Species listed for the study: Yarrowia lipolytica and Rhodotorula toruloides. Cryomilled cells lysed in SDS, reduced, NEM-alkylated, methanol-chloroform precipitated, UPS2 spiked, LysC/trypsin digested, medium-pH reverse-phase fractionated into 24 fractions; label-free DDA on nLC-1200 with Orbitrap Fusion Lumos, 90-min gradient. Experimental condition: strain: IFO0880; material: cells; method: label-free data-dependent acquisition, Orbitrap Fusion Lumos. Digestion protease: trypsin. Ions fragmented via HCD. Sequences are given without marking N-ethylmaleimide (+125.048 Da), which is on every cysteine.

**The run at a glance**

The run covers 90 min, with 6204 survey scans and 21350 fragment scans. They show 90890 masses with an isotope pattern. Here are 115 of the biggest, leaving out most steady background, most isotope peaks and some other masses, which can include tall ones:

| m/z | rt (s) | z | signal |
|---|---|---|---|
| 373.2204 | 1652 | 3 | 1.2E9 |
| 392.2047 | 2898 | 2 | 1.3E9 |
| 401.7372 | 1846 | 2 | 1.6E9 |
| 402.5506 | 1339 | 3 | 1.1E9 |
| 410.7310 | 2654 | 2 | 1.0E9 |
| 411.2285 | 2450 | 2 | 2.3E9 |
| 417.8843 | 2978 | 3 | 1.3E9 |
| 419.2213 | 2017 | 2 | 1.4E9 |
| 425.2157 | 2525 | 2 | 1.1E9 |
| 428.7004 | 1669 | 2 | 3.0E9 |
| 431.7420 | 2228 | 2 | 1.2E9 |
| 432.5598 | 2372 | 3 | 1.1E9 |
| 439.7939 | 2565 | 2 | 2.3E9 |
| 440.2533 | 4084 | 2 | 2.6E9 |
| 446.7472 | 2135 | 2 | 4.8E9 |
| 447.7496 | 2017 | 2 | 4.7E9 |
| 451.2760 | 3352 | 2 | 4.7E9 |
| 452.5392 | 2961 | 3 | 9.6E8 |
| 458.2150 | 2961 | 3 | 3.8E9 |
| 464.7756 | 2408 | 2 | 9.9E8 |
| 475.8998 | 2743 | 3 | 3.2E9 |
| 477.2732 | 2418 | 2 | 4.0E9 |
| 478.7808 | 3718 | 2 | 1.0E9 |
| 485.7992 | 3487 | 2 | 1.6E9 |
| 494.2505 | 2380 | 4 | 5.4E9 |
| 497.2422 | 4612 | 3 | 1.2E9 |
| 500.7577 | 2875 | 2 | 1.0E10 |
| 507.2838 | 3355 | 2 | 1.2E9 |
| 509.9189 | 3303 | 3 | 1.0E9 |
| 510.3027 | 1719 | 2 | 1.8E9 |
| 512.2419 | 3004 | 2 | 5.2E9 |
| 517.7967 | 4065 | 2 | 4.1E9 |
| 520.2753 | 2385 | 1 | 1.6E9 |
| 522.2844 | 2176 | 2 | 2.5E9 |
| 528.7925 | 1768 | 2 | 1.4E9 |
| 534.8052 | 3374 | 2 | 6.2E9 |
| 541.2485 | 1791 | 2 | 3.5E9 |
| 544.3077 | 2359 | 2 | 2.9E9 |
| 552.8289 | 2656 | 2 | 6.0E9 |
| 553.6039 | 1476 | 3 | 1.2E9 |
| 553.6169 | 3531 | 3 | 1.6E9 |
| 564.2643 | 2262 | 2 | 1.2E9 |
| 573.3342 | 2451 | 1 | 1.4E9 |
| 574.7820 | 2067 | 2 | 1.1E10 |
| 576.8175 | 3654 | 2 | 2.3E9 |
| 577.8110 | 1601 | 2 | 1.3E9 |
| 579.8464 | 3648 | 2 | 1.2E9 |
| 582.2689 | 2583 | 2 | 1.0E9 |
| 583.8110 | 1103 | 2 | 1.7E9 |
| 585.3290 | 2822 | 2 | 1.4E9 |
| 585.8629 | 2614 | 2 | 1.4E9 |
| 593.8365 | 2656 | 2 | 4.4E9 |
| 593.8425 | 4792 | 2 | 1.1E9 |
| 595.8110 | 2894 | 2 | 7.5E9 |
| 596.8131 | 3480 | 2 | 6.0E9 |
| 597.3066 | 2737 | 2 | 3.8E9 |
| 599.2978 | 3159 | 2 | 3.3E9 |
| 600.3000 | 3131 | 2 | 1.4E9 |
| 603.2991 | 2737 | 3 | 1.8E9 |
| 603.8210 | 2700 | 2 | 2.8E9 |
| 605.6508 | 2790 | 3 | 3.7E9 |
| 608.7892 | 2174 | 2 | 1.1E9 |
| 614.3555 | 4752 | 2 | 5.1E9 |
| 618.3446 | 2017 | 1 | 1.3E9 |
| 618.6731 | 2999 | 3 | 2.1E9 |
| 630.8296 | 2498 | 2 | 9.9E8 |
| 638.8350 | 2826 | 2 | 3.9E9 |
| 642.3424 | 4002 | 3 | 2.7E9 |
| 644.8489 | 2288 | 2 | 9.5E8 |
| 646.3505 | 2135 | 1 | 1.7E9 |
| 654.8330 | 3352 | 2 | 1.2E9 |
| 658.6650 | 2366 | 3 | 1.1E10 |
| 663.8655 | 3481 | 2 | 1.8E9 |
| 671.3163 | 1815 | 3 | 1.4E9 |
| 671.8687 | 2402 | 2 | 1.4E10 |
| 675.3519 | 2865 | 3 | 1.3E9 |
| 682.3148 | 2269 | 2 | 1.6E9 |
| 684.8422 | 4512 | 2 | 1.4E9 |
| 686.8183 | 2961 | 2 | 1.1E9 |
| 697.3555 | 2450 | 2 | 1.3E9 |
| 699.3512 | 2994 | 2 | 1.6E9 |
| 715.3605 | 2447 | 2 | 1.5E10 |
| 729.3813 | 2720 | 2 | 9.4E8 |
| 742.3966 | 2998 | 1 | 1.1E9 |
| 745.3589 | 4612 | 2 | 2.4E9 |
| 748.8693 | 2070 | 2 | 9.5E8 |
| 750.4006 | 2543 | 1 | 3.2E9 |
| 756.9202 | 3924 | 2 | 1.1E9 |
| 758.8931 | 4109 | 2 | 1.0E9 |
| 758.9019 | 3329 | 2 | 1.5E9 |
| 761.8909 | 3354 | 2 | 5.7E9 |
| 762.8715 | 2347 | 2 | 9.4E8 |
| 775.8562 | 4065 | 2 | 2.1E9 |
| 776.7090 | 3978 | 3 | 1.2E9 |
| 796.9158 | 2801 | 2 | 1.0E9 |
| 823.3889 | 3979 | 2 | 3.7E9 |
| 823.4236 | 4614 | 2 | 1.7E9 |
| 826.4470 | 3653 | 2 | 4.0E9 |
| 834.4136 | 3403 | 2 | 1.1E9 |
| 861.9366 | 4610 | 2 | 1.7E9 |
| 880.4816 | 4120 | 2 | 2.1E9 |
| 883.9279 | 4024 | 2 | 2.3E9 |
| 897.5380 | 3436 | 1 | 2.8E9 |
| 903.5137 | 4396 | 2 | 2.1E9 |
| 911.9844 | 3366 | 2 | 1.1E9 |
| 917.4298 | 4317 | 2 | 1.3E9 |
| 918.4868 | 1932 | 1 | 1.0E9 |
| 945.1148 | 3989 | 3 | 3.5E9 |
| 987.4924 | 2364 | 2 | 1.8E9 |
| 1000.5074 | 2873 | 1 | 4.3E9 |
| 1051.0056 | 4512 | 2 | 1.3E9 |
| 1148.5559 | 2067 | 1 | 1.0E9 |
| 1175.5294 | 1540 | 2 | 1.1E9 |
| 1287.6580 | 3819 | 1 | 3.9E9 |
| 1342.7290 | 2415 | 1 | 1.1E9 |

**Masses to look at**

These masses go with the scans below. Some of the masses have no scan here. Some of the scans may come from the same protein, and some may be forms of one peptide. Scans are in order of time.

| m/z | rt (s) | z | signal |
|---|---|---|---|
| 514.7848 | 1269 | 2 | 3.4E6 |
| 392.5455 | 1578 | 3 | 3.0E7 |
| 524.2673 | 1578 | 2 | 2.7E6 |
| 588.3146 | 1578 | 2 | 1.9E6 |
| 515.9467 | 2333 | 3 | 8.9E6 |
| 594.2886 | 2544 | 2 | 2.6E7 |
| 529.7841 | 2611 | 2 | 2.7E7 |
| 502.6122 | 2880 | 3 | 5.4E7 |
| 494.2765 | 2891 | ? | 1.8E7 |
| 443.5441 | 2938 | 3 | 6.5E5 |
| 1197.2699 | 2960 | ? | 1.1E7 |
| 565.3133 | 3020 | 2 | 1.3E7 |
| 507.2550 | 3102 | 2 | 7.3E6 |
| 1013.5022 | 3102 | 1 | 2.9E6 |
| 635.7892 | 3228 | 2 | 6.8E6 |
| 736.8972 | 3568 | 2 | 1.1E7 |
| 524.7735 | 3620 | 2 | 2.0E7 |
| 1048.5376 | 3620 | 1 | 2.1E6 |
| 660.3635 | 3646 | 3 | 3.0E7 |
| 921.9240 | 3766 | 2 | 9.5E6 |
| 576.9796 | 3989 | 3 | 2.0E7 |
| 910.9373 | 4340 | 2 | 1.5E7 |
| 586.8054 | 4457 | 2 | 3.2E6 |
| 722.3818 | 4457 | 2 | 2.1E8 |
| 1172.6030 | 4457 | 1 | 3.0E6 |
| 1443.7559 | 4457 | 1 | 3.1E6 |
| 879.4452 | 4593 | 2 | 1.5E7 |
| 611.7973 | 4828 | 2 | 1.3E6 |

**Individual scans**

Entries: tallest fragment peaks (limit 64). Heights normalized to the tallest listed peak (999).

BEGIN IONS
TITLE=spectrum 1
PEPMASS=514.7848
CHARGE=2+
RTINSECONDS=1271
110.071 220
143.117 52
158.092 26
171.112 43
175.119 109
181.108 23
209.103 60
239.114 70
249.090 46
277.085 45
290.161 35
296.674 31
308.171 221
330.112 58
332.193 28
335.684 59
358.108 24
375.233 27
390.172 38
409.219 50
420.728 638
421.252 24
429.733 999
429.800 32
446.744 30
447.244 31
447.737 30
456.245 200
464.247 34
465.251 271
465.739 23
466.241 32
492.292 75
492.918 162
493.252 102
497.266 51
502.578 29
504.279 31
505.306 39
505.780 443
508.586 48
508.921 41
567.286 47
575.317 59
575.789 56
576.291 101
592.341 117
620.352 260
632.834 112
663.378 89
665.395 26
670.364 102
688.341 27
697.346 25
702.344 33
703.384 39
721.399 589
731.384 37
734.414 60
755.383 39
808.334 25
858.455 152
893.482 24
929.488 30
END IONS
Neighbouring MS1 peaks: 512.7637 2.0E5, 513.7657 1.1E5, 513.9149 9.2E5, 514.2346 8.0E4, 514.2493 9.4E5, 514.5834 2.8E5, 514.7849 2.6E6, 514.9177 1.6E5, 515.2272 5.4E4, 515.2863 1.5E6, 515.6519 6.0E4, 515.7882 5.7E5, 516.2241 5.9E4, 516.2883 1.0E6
Peaks accounted for:
ion	m/z
y_7^2	429.73
y_7-18^2	420.73
y_6	721.40
parent-18^2	505.78
y_8^2	465.25
y_5	620.35
b_3	308.17
Imm-H	110.07
y_8-18^2	456.25
y_7	858.46
y_1	175.12
y_4	492.29
int(HT)	239.11
int(AH)	209.10
a_2	143.12
b_4	409.22
b_2	171.11
b_7	755.38
y_6-18	703.38
b_3-18	290.16
y_8	929.49
y_1-17	158.09
y_3	421.25
int(AH-28)	181.11
Plausible peptides:
* VAHTQAFVR (99%)
Another precursor seems to contribute: M[Oxidation]ELEESAAASTTRK, 3+, precursor 513.91. Ions: b_2 277.09, y_4 505.31, y_5 592.34, y_6 663.38, y_7 734.41

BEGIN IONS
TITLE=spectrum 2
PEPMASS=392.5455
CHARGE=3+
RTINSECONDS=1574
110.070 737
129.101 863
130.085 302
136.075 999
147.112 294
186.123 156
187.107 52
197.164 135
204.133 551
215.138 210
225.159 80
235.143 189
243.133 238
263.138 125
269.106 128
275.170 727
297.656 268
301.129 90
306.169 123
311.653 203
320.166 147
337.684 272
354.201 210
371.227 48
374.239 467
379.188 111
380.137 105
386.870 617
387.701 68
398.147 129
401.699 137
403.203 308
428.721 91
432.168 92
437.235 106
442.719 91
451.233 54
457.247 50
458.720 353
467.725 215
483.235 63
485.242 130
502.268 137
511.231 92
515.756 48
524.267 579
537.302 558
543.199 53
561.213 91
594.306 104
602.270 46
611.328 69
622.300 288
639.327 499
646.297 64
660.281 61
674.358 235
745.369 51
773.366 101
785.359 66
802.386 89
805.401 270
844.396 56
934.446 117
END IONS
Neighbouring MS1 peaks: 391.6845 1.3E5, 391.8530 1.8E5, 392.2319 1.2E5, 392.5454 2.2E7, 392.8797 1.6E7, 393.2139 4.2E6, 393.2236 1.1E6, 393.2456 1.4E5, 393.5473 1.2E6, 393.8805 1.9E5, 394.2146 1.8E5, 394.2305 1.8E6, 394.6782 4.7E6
Peaks accounted for:
ion	m/z
Imm-Y	136.08
y_1-18	129.10
Imm-H	110.07
y_3	275.17
parent-17^3	386.87
y_9^2	524.27
y_5	537.30
y_2	204.13
b_5	639.33
y_4	374.24
y_8-18^2	458.72
y_7^2	403.20
y_1-17	130.09
y_1	147.11
b_5-17	622.30
y_6^2	337.68
y_7	805.40
int(LE)	243.13
y_6	674.36
y_8^2	467.73
b_3-17	354.20
int(LE-28)	215.14
b_5-17^2	311.65
int(YV-28)	235.14
y_2-18	186.12
b_5^2	320.17
b_6^2	401.70
b_4	502.27
b_4-17	485.24
int(EMH)	398.15
int(MH)	269.11
int(YV)	263.14
y_8	934.45
int(EMH-18)	380.14
int(MHY)	432.17
int(LEMH)	511.23
b_7-17^2	442.72
int(EMHY)	561.21
int(HY)	301.13
b_6	802.39
b_2-17	225.16
a_5	611.33
b_6-17	785.36
b_7^2	451.23
y_2-17	187.11
b_3	371.23
y_9-17^2	515.76
Plausible peptides:
* KLEMHYVAGK (99%)

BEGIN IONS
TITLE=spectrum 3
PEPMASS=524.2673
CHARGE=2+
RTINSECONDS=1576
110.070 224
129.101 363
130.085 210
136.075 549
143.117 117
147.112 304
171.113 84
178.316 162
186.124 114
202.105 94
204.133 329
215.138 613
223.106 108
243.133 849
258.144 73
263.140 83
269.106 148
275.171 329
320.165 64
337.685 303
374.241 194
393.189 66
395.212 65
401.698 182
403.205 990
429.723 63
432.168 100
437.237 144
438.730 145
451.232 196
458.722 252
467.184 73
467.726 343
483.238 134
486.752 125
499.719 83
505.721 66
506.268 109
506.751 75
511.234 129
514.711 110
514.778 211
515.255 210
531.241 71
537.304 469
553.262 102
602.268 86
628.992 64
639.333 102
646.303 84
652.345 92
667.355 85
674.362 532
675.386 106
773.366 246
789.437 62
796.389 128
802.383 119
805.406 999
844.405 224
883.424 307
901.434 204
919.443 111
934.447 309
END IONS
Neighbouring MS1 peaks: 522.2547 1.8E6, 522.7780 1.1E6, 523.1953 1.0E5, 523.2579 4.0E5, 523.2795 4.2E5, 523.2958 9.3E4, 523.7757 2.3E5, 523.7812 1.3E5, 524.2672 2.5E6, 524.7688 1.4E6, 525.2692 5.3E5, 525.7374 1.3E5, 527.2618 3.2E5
Relative to scan 2, this peptide measures about 128.09 Da lighter. Recurring here: that scan's y_4, y_5, y_6, y_6^2, y_7, y_7^2, y_8 and y_8^2. Moved by the same mass: that scan's b_3 to 243.13 (b_2 here), b_5 to 511.23 (b_4 here).
Peaks accounted for:
ion	m/z
y_7	805.41
y_7^2	403.21
b_2	243.13
a_2	215.14
Imm-Y	136.08
y_6	674.36
y_5	537.30
y_1-18	129.10
y_8^2	467.73
y_2	204.13
y_3	275.17
y_8	934.45
b_8-18	883.42
y_1	147.11
y_6^2	337.69
y_8-18^2	458.72
b_6	773.37
Imm-H	110.07
b_7	844.41
y_1-17	130.09
b_8	901.43
y_4	374.24
int(MH)	269.11
a_4	483.24
b_4	511.23
int(VA-28)	143.12
y_2-18	186.12
int(MHY)	432.17
int(VA)	171.11
int(YV)	263.14
y_3-17	258.14
int(MHYV)	531.24
Plausible peptides:
* LEMHYVAGK (99%)

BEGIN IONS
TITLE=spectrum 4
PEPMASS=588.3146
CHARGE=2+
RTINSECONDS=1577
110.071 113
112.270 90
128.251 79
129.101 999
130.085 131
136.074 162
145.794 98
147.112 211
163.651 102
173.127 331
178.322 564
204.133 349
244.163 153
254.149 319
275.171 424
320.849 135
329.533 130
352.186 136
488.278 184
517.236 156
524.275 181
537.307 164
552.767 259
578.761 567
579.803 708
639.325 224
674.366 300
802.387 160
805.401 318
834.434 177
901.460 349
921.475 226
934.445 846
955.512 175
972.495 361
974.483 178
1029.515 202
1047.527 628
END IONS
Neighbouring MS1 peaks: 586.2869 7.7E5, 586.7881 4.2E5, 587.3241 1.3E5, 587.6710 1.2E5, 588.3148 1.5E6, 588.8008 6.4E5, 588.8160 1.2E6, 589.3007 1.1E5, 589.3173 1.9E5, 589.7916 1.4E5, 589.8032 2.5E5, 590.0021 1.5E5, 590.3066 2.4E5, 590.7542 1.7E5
Same neutral mass as scan 2, at another charge and at about the same time. Shared peaks include that scan's y_1, y_2, y_3, y_5, y_6, y_7, y_8 and y_9^2.
Peaks accounted for:
ion	m/z
y_1-18	129.10
y_8	934.45
parent-17^2	579.80
y_9	1047.53
y_3	275.17
b_8	972.50
y_2	204.13
b_7	901.46
y_7	805.40
y_6	674.37
b_5	639.33
y_1	147.11
b_9	1029.52
y_9^2	524.28
y_5	537.31
Imm-Y	136.07
b_6	802.39
y_1-17	130.09
Imm-H	110.07
Plausible peptides:
* KLEMHYVAGK (99%)

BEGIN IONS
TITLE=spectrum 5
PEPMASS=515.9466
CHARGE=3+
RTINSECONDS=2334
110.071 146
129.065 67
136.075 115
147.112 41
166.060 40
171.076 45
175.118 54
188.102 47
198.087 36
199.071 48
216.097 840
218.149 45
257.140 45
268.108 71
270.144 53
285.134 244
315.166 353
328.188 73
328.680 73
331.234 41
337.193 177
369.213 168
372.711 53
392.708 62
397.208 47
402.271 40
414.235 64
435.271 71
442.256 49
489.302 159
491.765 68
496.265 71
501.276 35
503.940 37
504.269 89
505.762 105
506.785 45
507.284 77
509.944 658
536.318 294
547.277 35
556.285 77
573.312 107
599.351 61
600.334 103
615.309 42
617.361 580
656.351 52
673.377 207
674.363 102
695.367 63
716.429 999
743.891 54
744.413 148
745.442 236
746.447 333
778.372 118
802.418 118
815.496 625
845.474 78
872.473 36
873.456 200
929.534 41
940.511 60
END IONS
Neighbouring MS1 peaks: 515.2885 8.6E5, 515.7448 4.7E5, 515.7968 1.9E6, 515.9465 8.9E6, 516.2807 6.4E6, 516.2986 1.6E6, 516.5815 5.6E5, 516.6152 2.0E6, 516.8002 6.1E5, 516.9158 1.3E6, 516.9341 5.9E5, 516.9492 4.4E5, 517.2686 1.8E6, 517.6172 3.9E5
Peaks accounted for:
ion	m/z
parent-18^3	509.94
y_4	536.32
y_5	673.38
b_8	873.46
y_5^2	337.19
y_6	744.41
Imm-H	110.07
b_7	802.42
b_5	573.31
b_9^2	505.76
b_6	674.36
b_10^2	556.29
y_5-18^2	328.19
b_6-18^2	328.68
y_3	435.27
y_12^2	695.37
b_7-18^2	392.71
y_1	175.12
y_6^2	372.71
b_6-18	656.35
y_7	872.47
b_10-18^2	547.28
Plausible peptides:
* RPFTATQAHTLFR (99%)
Another precursor seems to contribute: TNVVQSALAK, 2+, precursor 515.80. Ions: y_1 147.11, b_2 216.10, y_2 218.15, b_3 315.17, y_3 331.23, y_4 402.27, b_4 414.24, y_5 489.30, y_6 617.36, y_7 716.43, y_8 815.50, y_9 929.53

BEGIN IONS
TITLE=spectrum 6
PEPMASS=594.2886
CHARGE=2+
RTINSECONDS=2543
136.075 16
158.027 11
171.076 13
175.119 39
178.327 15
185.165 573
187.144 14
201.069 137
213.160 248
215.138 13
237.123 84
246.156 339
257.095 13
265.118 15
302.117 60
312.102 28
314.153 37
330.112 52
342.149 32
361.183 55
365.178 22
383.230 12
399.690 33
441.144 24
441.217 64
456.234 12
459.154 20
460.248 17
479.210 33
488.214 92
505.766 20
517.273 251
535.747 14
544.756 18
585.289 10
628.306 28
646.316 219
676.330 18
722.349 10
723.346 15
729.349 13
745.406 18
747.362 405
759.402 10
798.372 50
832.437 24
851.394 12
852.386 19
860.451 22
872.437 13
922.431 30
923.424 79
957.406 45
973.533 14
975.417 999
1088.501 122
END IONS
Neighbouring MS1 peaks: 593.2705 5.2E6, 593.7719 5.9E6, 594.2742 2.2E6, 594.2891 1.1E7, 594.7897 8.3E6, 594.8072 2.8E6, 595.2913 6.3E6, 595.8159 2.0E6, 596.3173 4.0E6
Peaks accounted for:
ion	m/z
y_8	975.42
a_2	185.17
y_7	747.36
y_2	246.16
y_5	517.27
b_2	213.16
y_6	646.32
y_9	1088.50
y_8^2	488.21
b_3	441.22
int(CT-28)	302.12
y_3	361.18
int(CT)	330.11
y_8-18	957.41
y_1	175.12
int(LC-28)	314.15
y_8-18^2	479.21
int(LC)	342.15
y_6-18	628.31
int(CT-18)	312.10
int(CTE-18)	441.14
y_7-18^2	365.18
int(CTE)	459.15
y_9^2	544.76
y_4	460.25
y_9-18^2	535.75
y_7-18	729.35
parent-18^2	585.29
Plausible peptides:
* VLCTEGVDAR (99%)

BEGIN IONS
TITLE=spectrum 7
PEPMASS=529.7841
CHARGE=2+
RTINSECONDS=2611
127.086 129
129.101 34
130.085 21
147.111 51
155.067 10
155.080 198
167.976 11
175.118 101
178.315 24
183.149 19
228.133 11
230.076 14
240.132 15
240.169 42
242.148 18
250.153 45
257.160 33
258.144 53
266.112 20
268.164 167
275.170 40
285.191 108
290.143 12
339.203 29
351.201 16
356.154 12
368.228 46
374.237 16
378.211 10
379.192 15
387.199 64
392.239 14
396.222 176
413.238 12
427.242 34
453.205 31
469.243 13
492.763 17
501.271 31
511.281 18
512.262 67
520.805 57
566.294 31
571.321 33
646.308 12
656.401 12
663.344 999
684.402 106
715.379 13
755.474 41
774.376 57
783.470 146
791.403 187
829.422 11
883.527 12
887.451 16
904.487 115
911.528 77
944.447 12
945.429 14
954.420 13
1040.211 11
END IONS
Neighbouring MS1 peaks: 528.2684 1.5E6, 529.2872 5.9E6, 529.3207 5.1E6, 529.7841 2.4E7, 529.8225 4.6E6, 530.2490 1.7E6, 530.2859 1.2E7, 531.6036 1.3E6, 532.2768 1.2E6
Peaks accounted for:
ion	m/z
y_5	663.34
b_2	155.08
y_6	791.40
b_4	396.22
b_3	268.16
a_2	127.09
y_7	904.49
y_1	175.12
y_6-18^2	387.20
y_6-17	774.38
a_4	368.23
b_3-18	250.15
a_3	240.17
y_8^2	501.27
y_4	566.29
y_3	453.21
int(PLQ)	339.20
int(LQ)	242.15
y_8-17^2	492.76
y_7-17	887.45
b_4-17	379.19
y_2	290.14
y_5-17	646.31
b_4-18	378.21
Plausible peptides:
* GPLQPIYDR (99%)

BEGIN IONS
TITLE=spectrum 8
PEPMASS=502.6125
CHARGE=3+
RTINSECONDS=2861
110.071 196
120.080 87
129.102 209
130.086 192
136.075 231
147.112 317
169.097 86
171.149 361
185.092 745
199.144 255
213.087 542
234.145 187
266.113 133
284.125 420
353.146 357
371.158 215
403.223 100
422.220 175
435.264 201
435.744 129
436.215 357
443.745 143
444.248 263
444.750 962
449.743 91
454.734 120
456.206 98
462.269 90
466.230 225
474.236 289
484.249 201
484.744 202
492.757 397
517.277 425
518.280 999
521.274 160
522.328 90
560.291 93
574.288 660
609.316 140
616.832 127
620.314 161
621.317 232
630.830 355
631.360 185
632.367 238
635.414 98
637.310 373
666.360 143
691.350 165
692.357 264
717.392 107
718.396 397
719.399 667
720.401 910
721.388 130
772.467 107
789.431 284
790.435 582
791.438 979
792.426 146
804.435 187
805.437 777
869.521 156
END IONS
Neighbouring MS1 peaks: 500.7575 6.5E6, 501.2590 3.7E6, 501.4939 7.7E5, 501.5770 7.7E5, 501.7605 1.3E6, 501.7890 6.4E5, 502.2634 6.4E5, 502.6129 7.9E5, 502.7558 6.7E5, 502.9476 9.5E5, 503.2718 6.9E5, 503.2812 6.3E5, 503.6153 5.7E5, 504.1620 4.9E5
Peaks accounted for:
ion	m/z
b_9^2	574.29
b_8^2	492.76
b_5	637.31
b_7^2	436.22
b_10^2	630.83
y_1	147.11
Imm-Y	136.08
y_1-18	129.10
y_7^2	435.26
b_8-17^2	484.25
Imm-H	110.07
y_1-17	130.09
y_7	869.52
a_5	609.32
y_6	772.47
y_5	635.41
y_4	522.33
Plausible peptides:
* RGPYYPHLYIVK (99%)

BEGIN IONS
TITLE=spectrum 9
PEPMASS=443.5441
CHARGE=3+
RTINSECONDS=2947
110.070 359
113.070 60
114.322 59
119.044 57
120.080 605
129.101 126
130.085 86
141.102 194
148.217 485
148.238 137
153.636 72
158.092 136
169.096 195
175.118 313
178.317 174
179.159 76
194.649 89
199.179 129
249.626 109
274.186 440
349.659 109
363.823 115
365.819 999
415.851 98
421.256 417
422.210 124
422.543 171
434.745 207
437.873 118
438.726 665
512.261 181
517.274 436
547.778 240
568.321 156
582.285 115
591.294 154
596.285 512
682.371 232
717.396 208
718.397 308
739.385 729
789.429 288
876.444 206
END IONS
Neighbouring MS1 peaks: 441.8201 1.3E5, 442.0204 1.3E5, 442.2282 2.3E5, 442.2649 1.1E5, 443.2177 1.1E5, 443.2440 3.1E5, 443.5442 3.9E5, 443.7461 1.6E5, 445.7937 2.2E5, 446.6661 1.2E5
Peaks accounted for:
ion	m/z
y_6	739.39
y_7^2	438.73
Imm-F	120.08
y_2	274.19
y_3	421.26
Imm-H	110.07
y_1	175.12
y_9^2	547.78
y_5	682.37
y_7	876.44
y_8^2	512.26
parent-64^3 isotope	422.54
y_4	568.32
y_10^2	591.29
y_1-17	158.09
parent-64^3	422.21
y_10-18^2	582.29
Plausible peptides:
* M[Oxidation]SAFHGNFFVR (99%)

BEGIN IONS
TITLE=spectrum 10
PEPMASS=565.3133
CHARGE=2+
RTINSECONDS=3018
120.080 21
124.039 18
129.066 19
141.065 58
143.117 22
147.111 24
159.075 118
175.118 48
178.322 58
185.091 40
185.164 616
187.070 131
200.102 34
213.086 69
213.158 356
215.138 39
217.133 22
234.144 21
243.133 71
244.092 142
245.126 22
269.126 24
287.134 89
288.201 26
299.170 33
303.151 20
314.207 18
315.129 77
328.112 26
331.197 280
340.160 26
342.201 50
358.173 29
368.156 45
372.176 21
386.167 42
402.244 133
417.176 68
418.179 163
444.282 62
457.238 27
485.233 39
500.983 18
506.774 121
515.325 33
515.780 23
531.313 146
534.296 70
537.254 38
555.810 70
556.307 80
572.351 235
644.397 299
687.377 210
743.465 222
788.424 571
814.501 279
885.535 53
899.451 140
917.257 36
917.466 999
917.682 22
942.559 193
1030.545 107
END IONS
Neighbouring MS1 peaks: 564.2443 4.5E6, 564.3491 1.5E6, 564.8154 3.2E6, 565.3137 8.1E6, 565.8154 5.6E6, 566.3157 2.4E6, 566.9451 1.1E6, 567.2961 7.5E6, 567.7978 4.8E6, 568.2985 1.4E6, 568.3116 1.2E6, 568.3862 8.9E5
Peaks accounted for:
ion	m/z
y_8	917.47
a_2	185.16
y_7	788.42
b_2	213.16
y_5	572.35
y_6	687.38
y_8-18	899.45
y_3	402.24
y_9-18^2	506.77
y_9	1030.55
parent-18^2	556.31
int(LE)	243.13
b_3	342.20
y_1	175.12
int(LE-28)	215.14
y_4	515.33
y_2	288.20
y_9^2	515.78
a_3	314.21
Plausible peptides:
* VLETDGINLR (99%)

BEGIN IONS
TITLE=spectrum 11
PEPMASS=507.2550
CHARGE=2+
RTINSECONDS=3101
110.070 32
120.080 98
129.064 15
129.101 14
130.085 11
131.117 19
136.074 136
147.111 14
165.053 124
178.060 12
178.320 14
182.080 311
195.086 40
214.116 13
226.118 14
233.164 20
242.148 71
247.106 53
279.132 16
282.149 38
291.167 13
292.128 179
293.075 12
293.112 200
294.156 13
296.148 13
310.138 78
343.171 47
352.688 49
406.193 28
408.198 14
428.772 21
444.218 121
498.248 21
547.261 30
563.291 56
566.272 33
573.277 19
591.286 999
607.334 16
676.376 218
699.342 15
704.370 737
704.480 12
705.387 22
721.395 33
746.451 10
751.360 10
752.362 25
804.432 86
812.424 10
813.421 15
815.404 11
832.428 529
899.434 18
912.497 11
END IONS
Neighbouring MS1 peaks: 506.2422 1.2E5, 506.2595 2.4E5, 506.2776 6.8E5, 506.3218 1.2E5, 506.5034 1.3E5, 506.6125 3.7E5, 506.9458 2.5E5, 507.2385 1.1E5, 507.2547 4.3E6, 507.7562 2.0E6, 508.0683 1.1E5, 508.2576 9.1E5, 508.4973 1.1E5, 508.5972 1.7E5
Peaks accounted for:
ion	m/z
b_5	591.29
b_6	704.37
b_7	832.43
y_1	182.08
a_6	676.38
y_2-17	293.11
y_2-18	292.13
Imm-Y	136.07
b_4	444.22
Imm-F	120.08
a_7	804.43
y_2	310.14
int(LQ)	242.15
a_5	563.29
b_6^2	352.69
b_3	343.17
y_3-17	406.19
parent-18^2	498.25
b_5-18	573.28
b_5^2	296.15
b_7-17	815.40
Plausible peptides:
* RADTFLQY (98%)

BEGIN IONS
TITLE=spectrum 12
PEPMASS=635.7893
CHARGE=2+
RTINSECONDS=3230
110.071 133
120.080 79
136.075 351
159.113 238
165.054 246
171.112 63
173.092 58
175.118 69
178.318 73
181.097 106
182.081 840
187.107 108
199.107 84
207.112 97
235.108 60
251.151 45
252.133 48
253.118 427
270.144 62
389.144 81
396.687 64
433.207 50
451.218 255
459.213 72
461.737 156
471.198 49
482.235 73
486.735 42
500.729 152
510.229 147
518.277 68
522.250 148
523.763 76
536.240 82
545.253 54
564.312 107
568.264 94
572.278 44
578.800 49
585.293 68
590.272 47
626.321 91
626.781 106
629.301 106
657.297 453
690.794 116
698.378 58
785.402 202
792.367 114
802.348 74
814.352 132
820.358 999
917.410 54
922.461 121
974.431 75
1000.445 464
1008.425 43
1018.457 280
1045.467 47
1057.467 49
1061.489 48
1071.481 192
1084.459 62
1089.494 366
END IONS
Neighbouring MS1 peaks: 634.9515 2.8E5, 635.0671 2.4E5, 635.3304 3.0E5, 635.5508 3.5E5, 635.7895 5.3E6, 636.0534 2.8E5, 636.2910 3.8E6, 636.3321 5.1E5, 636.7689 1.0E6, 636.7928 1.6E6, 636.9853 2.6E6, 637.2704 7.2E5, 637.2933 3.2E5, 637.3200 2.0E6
Peaks accounted for:
ion	m/z
b_7	820.36
y_1	182.08
b_9-18	1000.45
b_6	657.30
y_2	253.12
b_10	1089.49
Imm-Y	136.08
b_9	1018.46
y_4	451.22
a_2	159.11
b_10-18	1071.48
b_9-18^2	500.73
b_5	510.23
Imm-H	110.07
a_7	792.37
b_2	187.11
int(PT-18)	181.10
a_6	629.30
parent-18^2	626.78
int(PT)	199.11
b_10-18^2	536.24
Imm-F	120.08
b_7-18	802.35
a_5	482.24
b_8^2	459.21
int(PT-28)	171.11
int(PTA)	270.14
y_9	1084.46
y_2-18	235.11
int(TA)	173.09
b_8	917.41
b_10^2	545.25
y_4-18	433.21
int(DAHF)	471.20
int(PTA-18)	252.13
Plausible peptides:
* SVDAHFYPTAY (99%)

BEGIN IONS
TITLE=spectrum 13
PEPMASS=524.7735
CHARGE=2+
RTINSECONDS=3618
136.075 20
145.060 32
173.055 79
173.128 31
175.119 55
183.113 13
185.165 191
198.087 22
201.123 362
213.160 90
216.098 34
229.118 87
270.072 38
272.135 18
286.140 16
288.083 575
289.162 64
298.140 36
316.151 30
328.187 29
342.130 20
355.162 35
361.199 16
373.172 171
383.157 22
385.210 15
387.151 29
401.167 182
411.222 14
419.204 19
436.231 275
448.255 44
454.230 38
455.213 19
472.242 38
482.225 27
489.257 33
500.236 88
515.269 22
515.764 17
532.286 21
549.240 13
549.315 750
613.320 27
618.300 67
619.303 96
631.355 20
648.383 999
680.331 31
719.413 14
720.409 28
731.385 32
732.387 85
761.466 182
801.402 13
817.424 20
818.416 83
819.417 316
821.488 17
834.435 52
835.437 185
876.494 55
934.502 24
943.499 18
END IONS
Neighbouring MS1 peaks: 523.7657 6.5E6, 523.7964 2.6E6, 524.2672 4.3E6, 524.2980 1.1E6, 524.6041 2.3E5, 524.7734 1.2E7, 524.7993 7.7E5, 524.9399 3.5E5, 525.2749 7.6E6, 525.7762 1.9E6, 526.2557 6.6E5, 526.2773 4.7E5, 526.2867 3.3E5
Peaks accounted for:
ion	m/z
y_5	648.38
y_4	549.32
b_3	288.08
y_3	436.23
int(IV-28)	185.17
b_4	401.17
y_6	761.47
a_4	373.17
int(IV)	213.16
b_5	500.24
b_2	173.06
y_2	289.16
y_7	876.49
y_1	175.12
a_5	472.24
b_3-18	270.07
a_2	145.06
int(DIV)	328.19
b_6	613.32
b_5-18	482.23
b_4-18	383.16
y_4-17	532.29
y_5-17	631.36
y_3-17	419.20
y_2-17	272.14
parent-18^2	515.76
int(GDI)	286.14
int(GDIV)	385.21
Plausible peptides:
* DGDIVLFNR (99%)
Another precursor seems to contribute: DLSLEQWR, 2+, precursor 523.77. Ions: b_2 229.12, b_3 316.15, y_2 361.20, y_3 489.26, y_4 618.30, y_5 731.39, y_6 818.42

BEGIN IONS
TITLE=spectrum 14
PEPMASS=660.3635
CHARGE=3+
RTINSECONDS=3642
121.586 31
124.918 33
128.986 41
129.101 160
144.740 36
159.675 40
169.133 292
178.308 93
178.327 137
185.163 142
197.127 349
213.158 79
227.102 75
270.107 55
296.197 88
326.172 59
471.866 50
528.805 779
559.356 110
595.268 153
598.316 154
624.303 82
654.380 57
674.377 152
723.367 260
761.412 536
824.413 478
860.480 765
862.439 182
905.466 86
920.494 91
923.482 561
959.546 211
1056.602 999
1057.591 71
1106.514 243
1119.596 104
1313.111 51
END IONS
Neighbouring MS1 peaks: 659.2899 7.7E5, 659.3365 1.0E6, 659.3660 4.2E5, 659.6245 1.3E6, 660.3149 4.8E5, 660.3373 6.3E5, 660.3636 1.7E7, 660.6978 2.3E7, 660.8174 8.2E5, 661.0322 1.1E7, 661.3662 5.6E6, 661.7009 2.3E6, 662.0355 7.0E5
Peaks accounted for:
ion	m/z
y_10	1056.60
y_10^2	528.81
y_8	860.48
b_9	923.48
y_7	761.41
b_8	824.41
int(VP)	197.13
int(VP-28)	169.13
y_9	959.55
b_6	598.32
int(PGDPEV)	595.27
y_6	674.38
int(VI-28)	185.16
y_5	559.36
b_11	1119.60
int(VPV)	296.20
b_9-18	905.47
int(VI)	213.16
int(PE)	227.10
int(PEV)	326.17
int(PGD)	270.11
Plausible peptides:
* SLKPGDPEVPVVSDTVIAR (90%)

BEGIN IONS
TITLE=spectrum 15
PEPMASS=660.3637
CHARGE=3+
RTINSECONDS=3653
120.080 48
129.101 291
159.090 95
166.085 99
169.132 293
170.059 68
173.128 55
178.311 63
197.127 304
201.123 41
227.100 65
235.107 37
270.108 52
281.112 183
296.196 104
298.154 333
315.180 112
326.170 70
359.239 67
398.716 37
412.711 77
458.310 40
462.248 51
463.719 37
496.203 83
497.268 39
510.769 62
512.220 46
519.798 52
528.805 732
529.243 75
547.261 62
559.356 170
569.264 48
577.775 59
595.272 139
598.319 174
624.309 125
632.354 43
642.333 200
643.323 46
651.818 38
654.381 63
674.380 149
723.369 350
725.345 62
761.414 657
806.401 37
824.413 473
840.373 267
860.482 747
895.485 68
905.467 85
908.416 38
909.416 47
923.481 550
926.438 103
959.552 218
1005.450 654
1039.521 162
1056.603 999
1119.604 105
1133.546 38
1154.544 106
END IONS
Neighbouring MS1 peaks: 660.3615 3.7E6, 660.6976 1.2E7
The same precursor as scan 14 and at about the same time. Recurring here: scan 14's b_11, y_5, y_6, y_7, y_8, y_9, y_10 and y_10^2.
Peaks accounted for:
ion	m/z
y_10	1056.60
y_8	860.48
y_10^2	528.81
y_7	761.41
b_9	923.48
b_8	824.41
int(VP)	197.13
int(VP-28)	169.13
y_9	959.55
b_6	598.32
y_5	559.36
y_6	674.38
int(PGDPEV)	595.27
b_11	1119.60
int(VPV)	296.20
b_9-18	905.47
int(PGDPE)	496.20
b_8^2	412.71
int(PEV)	326.17
a_9	895.49
y_3	359.24
int(PE)	227.10
b_10^2	510.77
a_2	173.13
y_10-18^2	519.80
int(PGD)	270.11
b_9^2	462.25
b_2	201.12
y_4	458.31
b_8-18	806.40
Plausible peptides:
* SLKPGDPEVPVVSDTVIAR (99%)

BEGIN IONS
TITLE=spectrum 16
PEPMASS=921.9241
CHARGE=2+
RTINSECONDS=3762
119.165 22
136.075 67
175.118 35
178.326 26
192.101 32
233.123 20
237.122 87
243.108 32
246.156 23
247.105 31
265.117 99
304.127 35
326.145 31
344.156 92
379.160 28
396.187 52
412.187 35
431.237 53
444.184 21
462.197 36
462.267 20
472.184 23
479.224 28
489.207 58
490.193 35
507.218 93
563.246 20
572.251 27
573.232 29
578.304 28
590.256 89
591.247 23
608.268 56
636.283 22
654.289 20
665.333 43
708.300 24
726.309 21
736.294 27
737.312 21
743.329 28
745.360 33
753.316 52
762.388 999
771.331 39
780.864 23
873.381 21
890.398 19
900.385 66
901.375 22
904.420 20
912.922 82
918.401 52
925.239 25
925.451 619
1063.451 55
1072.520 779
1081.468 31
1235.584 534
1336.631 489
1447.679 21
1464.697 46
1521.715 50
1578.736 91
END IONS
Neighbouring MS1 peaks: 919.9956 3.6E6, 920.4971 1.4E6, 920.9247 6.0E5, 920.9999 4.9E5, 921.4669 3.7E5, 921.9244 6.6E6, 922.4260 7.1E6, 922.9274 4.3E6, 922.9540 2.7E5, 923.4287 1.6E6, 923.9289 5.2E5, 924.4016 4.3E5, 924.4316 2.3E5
Peaks accounted for:
ion	m/z
y_7	762.39
y_9	1072.52
y_8	925.45
y_10	1235.58
y_11	1336.63
b_2	265.12
b_5	507.22
int(TGGQ)	344.16
y_14	1578.74
b_6-18	590.26
a_2	237.12
parent-18^2	912.92
Imm-Y	136.08
b_8-18	900.39
b_5-18	489.21
b_6	608.27
b_9-18	1063.45
y_4	431.24
b_7-18	753.32
b_8	918.40
y_13	1521.72
y_12	1464.70
y_6	665.33
b_7	771.33
int(TYF)	412.19
y_1	175.12
b_3-18	304.13
b_5-17	490.19
y_7-17	745.36
int(GGQ)	243.11
b_2-18	247.11
b_9	1081.47
a_5	479.22
y_5	578.30
b_4	379.16
b_6-17	591.25
y_2	246.16
y_14-18^2	780.86
b_8-17	901.38
y_12-17	1447.68
Plausible peptides:
* YTGGQTYFYPSFNAAR (99%)

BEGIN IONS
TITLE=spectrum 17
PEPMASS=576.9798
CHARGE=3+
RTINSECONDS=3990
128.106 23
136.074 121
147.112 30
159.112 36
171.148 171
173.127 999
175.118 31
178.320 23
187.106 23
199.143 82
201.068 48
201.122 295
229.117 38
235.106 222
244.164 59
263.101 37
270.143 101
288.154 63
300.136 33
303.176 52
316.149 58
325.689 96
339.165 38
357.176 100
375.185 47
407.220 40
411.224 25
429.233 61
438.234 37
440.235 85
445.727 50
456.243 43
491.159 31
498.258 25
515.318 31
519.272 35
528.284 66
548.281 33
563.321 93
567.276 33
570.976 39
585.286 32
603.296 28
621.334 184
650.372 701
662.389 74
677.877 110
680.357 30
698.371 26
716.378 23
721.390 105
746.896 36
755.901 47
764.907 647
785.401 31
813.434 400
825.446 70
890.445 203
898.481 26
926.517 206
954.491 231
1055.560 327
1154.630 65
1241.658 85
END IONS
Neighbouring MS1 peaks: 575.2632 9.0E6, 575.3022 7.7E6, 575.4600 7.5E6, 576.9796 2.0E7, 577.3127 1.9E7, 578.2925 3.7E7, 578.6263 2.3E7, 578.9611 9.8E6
Peaks accounted for:
ion	m/z
a_2	173.13
y_5	650.37
y_13^2	764.91
y_6	813.43
y_8	1055.56
b_2	201.12
y_7	926.52
y_10^2	621.33
Imm-Y	136.07
y_11^2	677.88
y_12^2	721.39
b_3-18	270.14
b_4-18	357.18
y_5^2	325.69
y_10	1241.66
y_3	440.24
y_8^2	528.28
y_9	1154.63
b_3	288.15
int(LSVE)	429.23
int(SVE)	316.15
y_2	303.18
y_13-18^2	755.90
b_4	375.19
y_6^2	407.22
parent-18^3	570.98
int(VE)	229.12
int(SV-28)	159.11
b_8-18	785.40
y_1	175.12
b_9-18	898.48
int(SV)	187.11
Plausible peptides:
* SLSSLSVELYPIHQR (99%)

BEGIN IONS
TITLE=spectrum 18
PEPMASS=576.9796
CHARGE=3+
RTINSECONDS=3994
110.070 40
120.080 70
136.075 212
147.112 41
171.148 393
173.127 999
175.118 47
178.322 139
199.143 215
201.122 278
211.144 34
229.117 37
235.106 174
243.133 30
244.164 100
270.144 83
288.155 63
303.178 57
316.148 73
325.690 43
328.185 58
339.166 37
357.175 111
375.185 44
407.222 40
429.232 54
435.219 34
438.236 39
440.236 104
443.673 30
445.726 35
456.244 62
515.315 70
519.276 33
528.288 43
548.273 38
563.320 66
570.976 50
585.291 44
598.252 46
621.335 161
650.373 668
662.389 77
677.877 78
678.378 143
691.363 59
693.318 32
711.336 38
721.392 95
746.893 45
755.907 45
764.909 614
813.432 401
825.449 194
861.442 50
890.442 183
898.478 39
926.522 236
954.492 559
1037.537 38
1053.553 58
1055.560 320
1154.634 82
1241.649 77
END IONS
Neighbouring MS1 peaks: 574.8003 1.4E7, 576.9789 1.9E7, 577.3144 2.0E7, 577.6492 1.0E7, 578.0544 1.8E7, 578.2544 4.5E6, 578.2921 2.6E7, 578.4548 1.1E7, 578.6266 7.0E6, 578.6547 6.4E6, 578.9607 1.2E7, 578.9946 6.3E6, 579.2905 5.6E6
The same precursor as scan 17 and at about the same time. The peaks in common include that scan's y_8, y_8^2, y_9, y_10, y_10^2, y_11^2, y_12^2 and y_13^2.
Peaks accounted for:
ion	m/z
a_2	173.13
y_5	650.37
y_13^2	764.91
y_6	813.43
y_8	1055.56
b_2	201.12
y_7	926.52
Imm-Y	136.08
y_10^2	621.34
b_4-18	357.18
y_3	440.24
y_12^2	721.39
b_3-18	270.14
y_9	1154.63
y_11^2	677.88
y_10	1241.65
int(SVE)	316.15
b_3	288.16
y_2	303.18
int(LSVE)	429.23
parent-18^3	570.98
y_1	175.12
y_13-18^2	755.91
b_4	375.19
y_8^2	528.29
y_5^2	325.69
y_6^2	407.22
Imm-H	110.07
b_9-18	898.48
int(VE)	229.12
int(PI)	211.14
y_8-18^2	519.28
int(EL)	243.13
Plausible peptides:
* SLSSLSVELYPIHQR (99%)

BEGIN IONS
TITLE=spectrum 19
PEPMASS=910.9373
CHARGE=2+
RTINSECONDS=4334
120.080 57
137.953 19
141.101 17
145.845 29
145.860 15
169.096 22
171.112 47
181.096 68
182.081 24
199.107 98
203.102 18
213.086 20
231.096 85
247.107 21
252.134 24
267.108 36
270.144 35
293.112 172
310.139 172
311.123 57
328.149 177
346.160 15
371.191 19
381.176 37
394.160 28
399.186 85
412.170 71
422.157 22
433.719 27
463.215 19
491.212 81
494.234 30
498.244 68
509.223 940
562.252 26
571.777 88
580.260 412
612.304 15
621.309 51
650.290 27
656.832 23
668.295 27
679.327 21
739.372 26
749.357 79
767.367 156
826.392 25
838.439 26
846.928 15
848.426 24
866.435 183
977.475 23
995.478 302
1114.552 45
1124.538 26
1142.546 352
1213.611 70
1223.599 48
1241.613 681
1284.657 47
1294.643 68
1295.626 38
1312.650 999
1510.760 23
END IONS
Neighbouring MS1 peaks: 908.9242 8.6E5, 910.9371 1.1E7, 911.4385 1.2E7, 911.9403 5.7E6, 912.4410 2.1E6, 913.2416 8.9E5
Peaks accounted for:
ion	m/z
b_12	1312.65
y_4	509.22
b_11	1241.61
y_5	580.26
b_10	1142.55
b_9	995.48
b_8	866.44
int(PTE)	328.15
y_2-18	293.11
int(PTE-18)	310.14
b_7	767.37
int(PT)	199.11
b_10^2	571.78
int(APTE)	399.19
int(TE)	231.10
y_4-18	491.21
b_7-18	749.36
y_3	412.17
a_11	1213.61
b_9^2	498.24
b_12-18	1294.64
int(PT-18)	181.10
Imm-F	120.08
y_2	311.12
b_11^2	621.31
b_11-18	1223.60
int(VA)	171.11
a_12	1284.66
a_10	1114.55
b_12-17	1295.63
b_2	267.11
int(APT)	270.14
b_4	494.23
y_3-18	394.16
b_6-18	650.29
b_6	668.30
b_8^2	433.72
a_7	739.37
y_5-18	562.25
b_10-18	1124.54
a_8	838.44
y_7	826.39
y_1	182.08
b_8-18	848.43
int(APT-18)	252.13
b_9-18	977.48
b_12^2	656.83
b_14	1510.76
int(AP)	169.10
y_6	679.33
int(TE-18)	213.09
int(TE-28)	203.10
int(AP-28)	141.10
b_11-18^2	612.30
Plausible peptides:
* HELNSSVVEFVAPTEY (99%)

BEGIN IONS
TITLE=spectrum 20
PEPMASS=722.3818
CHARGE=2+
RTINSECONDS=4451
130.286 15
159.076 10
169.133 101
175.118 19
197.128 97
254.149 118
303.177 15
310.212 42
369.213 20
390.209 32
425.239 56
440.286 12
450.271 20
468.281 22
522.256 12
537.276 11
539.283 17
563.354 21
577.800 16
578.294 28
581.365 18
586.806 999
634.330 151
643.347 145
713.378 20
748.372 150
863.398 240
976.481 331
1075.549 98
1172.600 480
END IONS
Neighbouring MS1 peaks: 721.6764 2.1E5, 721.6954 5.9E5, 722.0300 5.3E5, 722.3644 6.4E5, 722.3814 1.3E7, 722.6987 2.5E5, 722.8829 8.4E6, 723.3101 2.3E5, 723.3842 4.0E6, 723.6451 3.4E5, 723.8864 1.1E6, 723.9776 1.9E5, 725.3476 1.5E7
Peaks accounted for:
ion	m/z
y_10^2	586.81
y_10	1172.60
y_8	976.48
y_7	863.40
y_5	634.33
y_6	748.37
y_11^2	643.35
b_3-18	254.15
int(PV-28)	169.13
y_9	1075.55
int(PV)	197.13
int(PVLD)	425.24
int(LPV)	310.21
y_3	390.21
y_10-17^2	578.29
b_5	468.28
b_6-18	563.35
b_5-18	450.27
b_4	369.21
parent-18^2	713.38
y_1	175.12
b_6	581.37
int(PVLDN)	539.28
y_10-18^2	577.80
y_2	303.18
a_5	440.29
y_4	537.28
b_2	159.08
Plausible peptides:
* GTLPVLDNPFSQR (99%)

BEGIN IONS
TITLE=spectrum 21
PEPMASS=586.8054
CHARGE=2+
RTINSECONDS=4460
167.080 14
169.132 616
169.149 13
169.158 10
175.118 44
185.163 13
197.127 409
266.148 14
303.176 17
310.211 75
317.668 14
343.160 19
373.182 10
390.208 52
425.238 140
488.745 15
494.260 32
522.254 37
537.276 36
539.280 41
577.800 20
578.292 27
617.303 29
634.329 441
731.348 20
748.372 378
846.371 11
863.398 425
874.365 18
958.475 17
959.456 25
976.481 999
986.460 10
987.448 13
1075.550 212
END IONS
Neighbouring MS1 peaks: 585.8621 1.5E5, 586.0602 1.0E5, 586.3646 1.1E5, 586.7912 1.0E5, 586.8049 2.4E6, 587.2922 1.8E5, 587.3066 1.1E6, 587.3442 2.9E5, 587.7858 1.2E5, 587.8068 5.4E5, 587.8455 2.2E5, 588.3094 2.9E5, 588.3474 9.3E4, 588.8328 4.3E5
Relative to scan 20, this peptide measures about 271.15 Da lighter. The two peak together, so the shorter may have broken off the longer in the ion source. The peaks in common include scan 20's y_2, y_3, y_4, y_5, y_6, y_7, y_8 and y_9. Shifted by that mass: that scan's b_5 to 197.13 (b_2 here), b_6 to 310.21 (b_3 here).
Peaks accounted for:
ion	m/z
y_8	976.48
a_2	169.13
y_5	634.33
y_7	863.40
b_2	197.13
y_6	748.37
y_9	1075.55
b_4	425.24
b_3	310.21
y_3	390.21
y_1	175.12
b_5	539.28
b_5-17	522.25
y_4	537.28
y_5-17	617.30
parent-17^2	578.29
y_8-17	959.46
parent-18^2	577.80
y_6-17	731.35
int(LDN)	343.16
y_8-18	958.48
y_2	303.18
y_8^2	488.75
y_5^2	317.67
y_7-17	846.37
y_3-17	373.18
Plausible peptides:
* PVLDNPFSQR (99%)

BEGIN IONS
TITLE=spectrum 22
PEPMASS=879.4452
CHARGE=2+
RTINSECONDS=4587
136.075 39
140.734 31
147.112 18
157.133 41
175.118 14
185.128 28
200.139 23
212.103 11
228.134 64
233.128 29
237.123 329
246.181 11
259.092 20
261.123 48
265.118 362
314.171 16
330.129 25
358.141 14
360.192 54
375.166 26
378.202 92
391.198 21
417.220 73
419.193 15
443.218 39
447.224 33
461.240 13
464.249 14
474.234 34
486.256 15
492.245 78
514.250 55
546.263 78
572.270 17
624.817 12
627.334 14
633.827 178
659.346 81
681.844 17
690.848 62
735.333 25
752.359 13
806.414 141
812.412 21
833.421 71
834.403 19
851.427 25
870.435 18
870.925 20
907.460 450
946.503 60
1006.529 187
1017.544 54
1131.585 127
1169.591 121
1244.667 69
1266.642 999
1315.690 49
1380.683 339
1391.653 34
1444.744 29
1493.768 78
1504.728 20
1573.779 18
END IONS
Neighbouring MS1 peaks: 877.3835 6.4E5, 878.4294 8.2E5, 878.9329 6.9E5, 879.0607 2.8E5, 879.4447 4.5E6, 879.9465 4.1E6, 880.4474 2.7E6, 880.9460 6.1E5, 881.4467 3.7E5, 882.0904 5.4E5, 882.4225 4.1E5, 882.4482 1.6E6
Peaks accounted for:
ion	m/z
y_11	1266.64
y_8	907.46
b_2	265.12
y_12	1380.68
a_2	237.12
y_9	1006.53
y_11^2	633.83
y_7	806.41
y_10	1169.59
b_3	378.20
y_6	659.35
b_4	492.25
y_5	546.26
y_13	1493.77
y_4	417.22
b_7-18	833.42
int(IN)	228.13
y_12^2	690.85
int(PYV)	360.19
int(PY)	261.12
Imm-Y	136.08
b_4-18	474.23
int(FIEG)	447.22
int(PY-28)	233.13
int(NPY)	375.17
b_7	851.43
b_6-17	735.33
int(IN-28)	200.14
int(YIN)	391.20
parent-17^2	870.93
b_7-17	834.40
parent-18^2	870.44
b_5-17	572.27
y_12-18^2	681.84
a_4	464.25
y_1	175.12
int(PYVT)	461.24
b_6	752.36
y_11-18^2	624.82
int(NP)	212.10
Plausible peptides:
* TYINPYVTFIEGGQR (99%)
Another precursor seems to contribute: AIEEAINALSEEELVK, 2+, precursor 879.46. Ions: y_1 147.11, b_2 185.13, y_2 246.18, b_3 314.17, b_5 514.25, b_6 627.33, b_8 812.41, y_8 946.50, y_9 1017.54, y_10 1131.59, y_11 1244.67, y_13 1444.74

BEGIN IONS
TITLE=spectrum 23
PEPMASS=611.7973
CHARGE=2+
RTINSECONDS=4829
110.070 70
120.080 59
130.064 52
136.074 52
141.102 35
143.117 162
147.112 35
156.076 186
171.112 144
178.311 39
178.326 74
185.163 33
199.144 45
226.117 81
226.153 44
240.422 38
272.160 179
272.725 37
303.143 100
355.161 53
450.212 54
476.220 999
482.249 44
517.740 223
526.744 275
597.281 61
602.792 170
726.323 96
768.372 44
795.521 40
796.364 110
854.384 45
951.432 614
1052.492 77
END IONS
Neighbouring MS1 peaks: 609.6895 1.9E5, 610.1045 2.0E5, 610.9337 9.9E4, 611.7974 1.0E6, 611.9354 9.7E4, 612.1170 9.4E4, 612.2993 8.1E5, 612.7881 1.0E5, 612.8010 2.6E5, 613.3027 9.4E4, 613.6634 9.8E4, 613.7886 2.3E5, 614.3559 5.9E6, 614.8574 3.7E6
Peaks accounted for:
ion	m/z
y_7^2	476.22
y_7	951.43
y_8^2	526.74
y_8-18^2	517.74
y_1	156.08
b_3	272.16
parent-18^2	602.79
a_2	143.12
b_2	171.11
int(PQEFFF)	796.36
y_2	303.14
y_5	726.32
int(PQ)	226.12
y_8	1052.49
Imm-H	110.07
y_4	597.28
Imm-F	120.08
y_3	450.21
int(PQE)	355.16
y_6	854.38
Plausible peptides:
* GLTPQEFFFH (99%)

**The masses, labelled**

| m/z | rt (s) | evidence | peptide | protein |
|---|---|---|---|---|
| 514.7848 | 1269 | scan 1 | VAHTQAFVR | BY PROTMAP: gi|647402794|emb|CDR48995.1| RHTO0S22e00870g1_1 [Rhodosporidium toruloides] (A0A0K3CN26) |
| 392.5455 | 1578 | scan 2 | KLEMHYVAGK | DNA-directed RNA polymerase subunit (A0A061B639) |
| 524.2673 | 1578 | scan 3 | LEMHYVAGK | DNA-directed RNA polymerase subunit (A0A061B639) |
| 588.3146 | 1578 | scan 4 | KLEMHYVAGK | DNA-directed RNA polymerase subunit (A0A061B639) |
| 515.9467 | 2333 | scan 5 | RPFTATQAHTLFR | DNA-directed RNA polymerase subunit (A0A061B639) |
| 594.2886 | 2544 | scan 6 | VLCTEGVDAR | DNA-directed RNA polymerase subunit (A0A061B639) |
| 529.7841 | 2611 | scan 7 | GPLQPIYDR | RHTO0S04e08196g1_1 (A0A061AQ72) |
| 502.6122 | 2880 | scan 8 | RGPYYPHLYIVK | WW domain-containing protein (A0A511KBB0) |
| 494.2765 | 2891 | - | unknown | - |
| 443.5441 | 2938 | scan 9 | M[Oxidation]SAFHGNFFVR | WW domain-containing protein (A0A511KBB0) |
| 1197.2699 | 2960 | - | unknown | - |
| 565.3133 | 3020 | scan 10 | VLETDGINLR | DNA-directed RNA polymerase subunit (A0A061B639) |
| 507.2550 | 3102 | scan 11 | RADTFLQY | DNA-directed RNA polymerase subunit (A0A061B639) |
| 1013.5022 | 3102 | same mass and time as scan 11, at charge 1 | RADTFLQY | DNA-directed RNA polymerase subunit (A0A061B639) |
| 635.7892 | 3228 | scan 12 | SVDAHFYPTAY | BY PROTMAP: gi|647402794|emb|CDR48995.1| RHTO0S22e00870g1_1 [Rhodosporidium toruloides] (A0A0K3CN26) |
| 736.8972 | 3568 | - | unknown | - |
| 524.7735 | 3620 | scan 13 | DGDIVLFNR | DNA-directed RNA polymerase subunit (A0A061B639) |
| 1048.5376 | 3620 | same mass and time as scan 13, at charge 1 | DGDIVLFNR | DNA-directed RNA polymerase subunit (A0A061B639) |
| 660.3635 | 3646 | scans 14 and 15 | SLKPGDPEVPVVSDTVIAR | WW domain-containing protein (A0A511KBB0) |
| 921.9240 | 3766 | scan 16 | YTGGQTYFYPSFNAAR | WW domain-containing protein (A0A511KBB0) |
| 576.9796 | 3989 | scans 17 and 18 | SLSSLSVELYPIHQR | RHTO0S04e08196g1_1 (A0A061AQ72) |
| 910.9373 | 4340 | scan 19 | HELNSSVVEFVAPTEY | WW domain-containing protein (A0A511KBB0) |
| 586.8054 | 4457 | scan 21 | PVLDNPFSQR | WW domain-containing protein (A0A511KBB0) |
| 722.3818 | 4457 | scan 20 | GTLPVLDNPFSQR | WW domain-containing protein (A0A511KBB0) |
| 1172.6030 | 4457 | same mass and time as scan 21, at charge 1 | PVLDNPFSQR | WW domain-containing protein (A0A511KBB0) |
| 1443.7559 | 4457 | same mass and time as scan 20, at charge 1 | GTLPVLDNPFSQR | WW domain-containing protein (A0A511KBB0) |
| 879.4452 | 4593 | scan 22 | TYINPYVTFIEGGQR | WW domain-containing protein (A0A511KBB0) |
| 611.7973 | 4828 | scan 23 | GLTPQEFFFH | DNA-directed RNA polymerase subunit (A0A061B639) |

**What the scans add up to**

- Scans 1 and 12: 2 peptides of BY PROTMAP: gi|647402794|emb|CDR48995.1| RHTO0S22e00870g1_1 [Rhodosporidium toruloides] (FGENESH: predicted gene_15.176, A0A0K3CN26). These scans cover residues 526-534 and 588-598 of its 653 residues.
- Scans 2, 3, 4, 5, 6, 10, 11, 13 and 23: 8 peptides of DNA-directed RNA polymerase subunit (RHTO0S_10e07690g, A0A061B639). These scans cover residues 212-224, 433-440, 450-458, 819-828, 1218-1227, 1321-1330 and 1332-1341 of its 1770 residues.
- Scans 7, 17 and 18: 2 peptides of RHTO0S04e08196g1_1 (RHTO0S_04e08196g, A0A061AQ72). These scans cover residues 187-201 and 290-298 of its 461 residues.
- Scans 8, 9, 14, 15, 16, 19, 20, 21 and 22: 8 peptides of WW domain-containing protein (Rt10032_c03g1233, A0A511KBB0). These scans cover residues 368-386, 392-406, 438-453, 667-682, 717-727, 981-993 and 1006-1017 of its 1059 residues.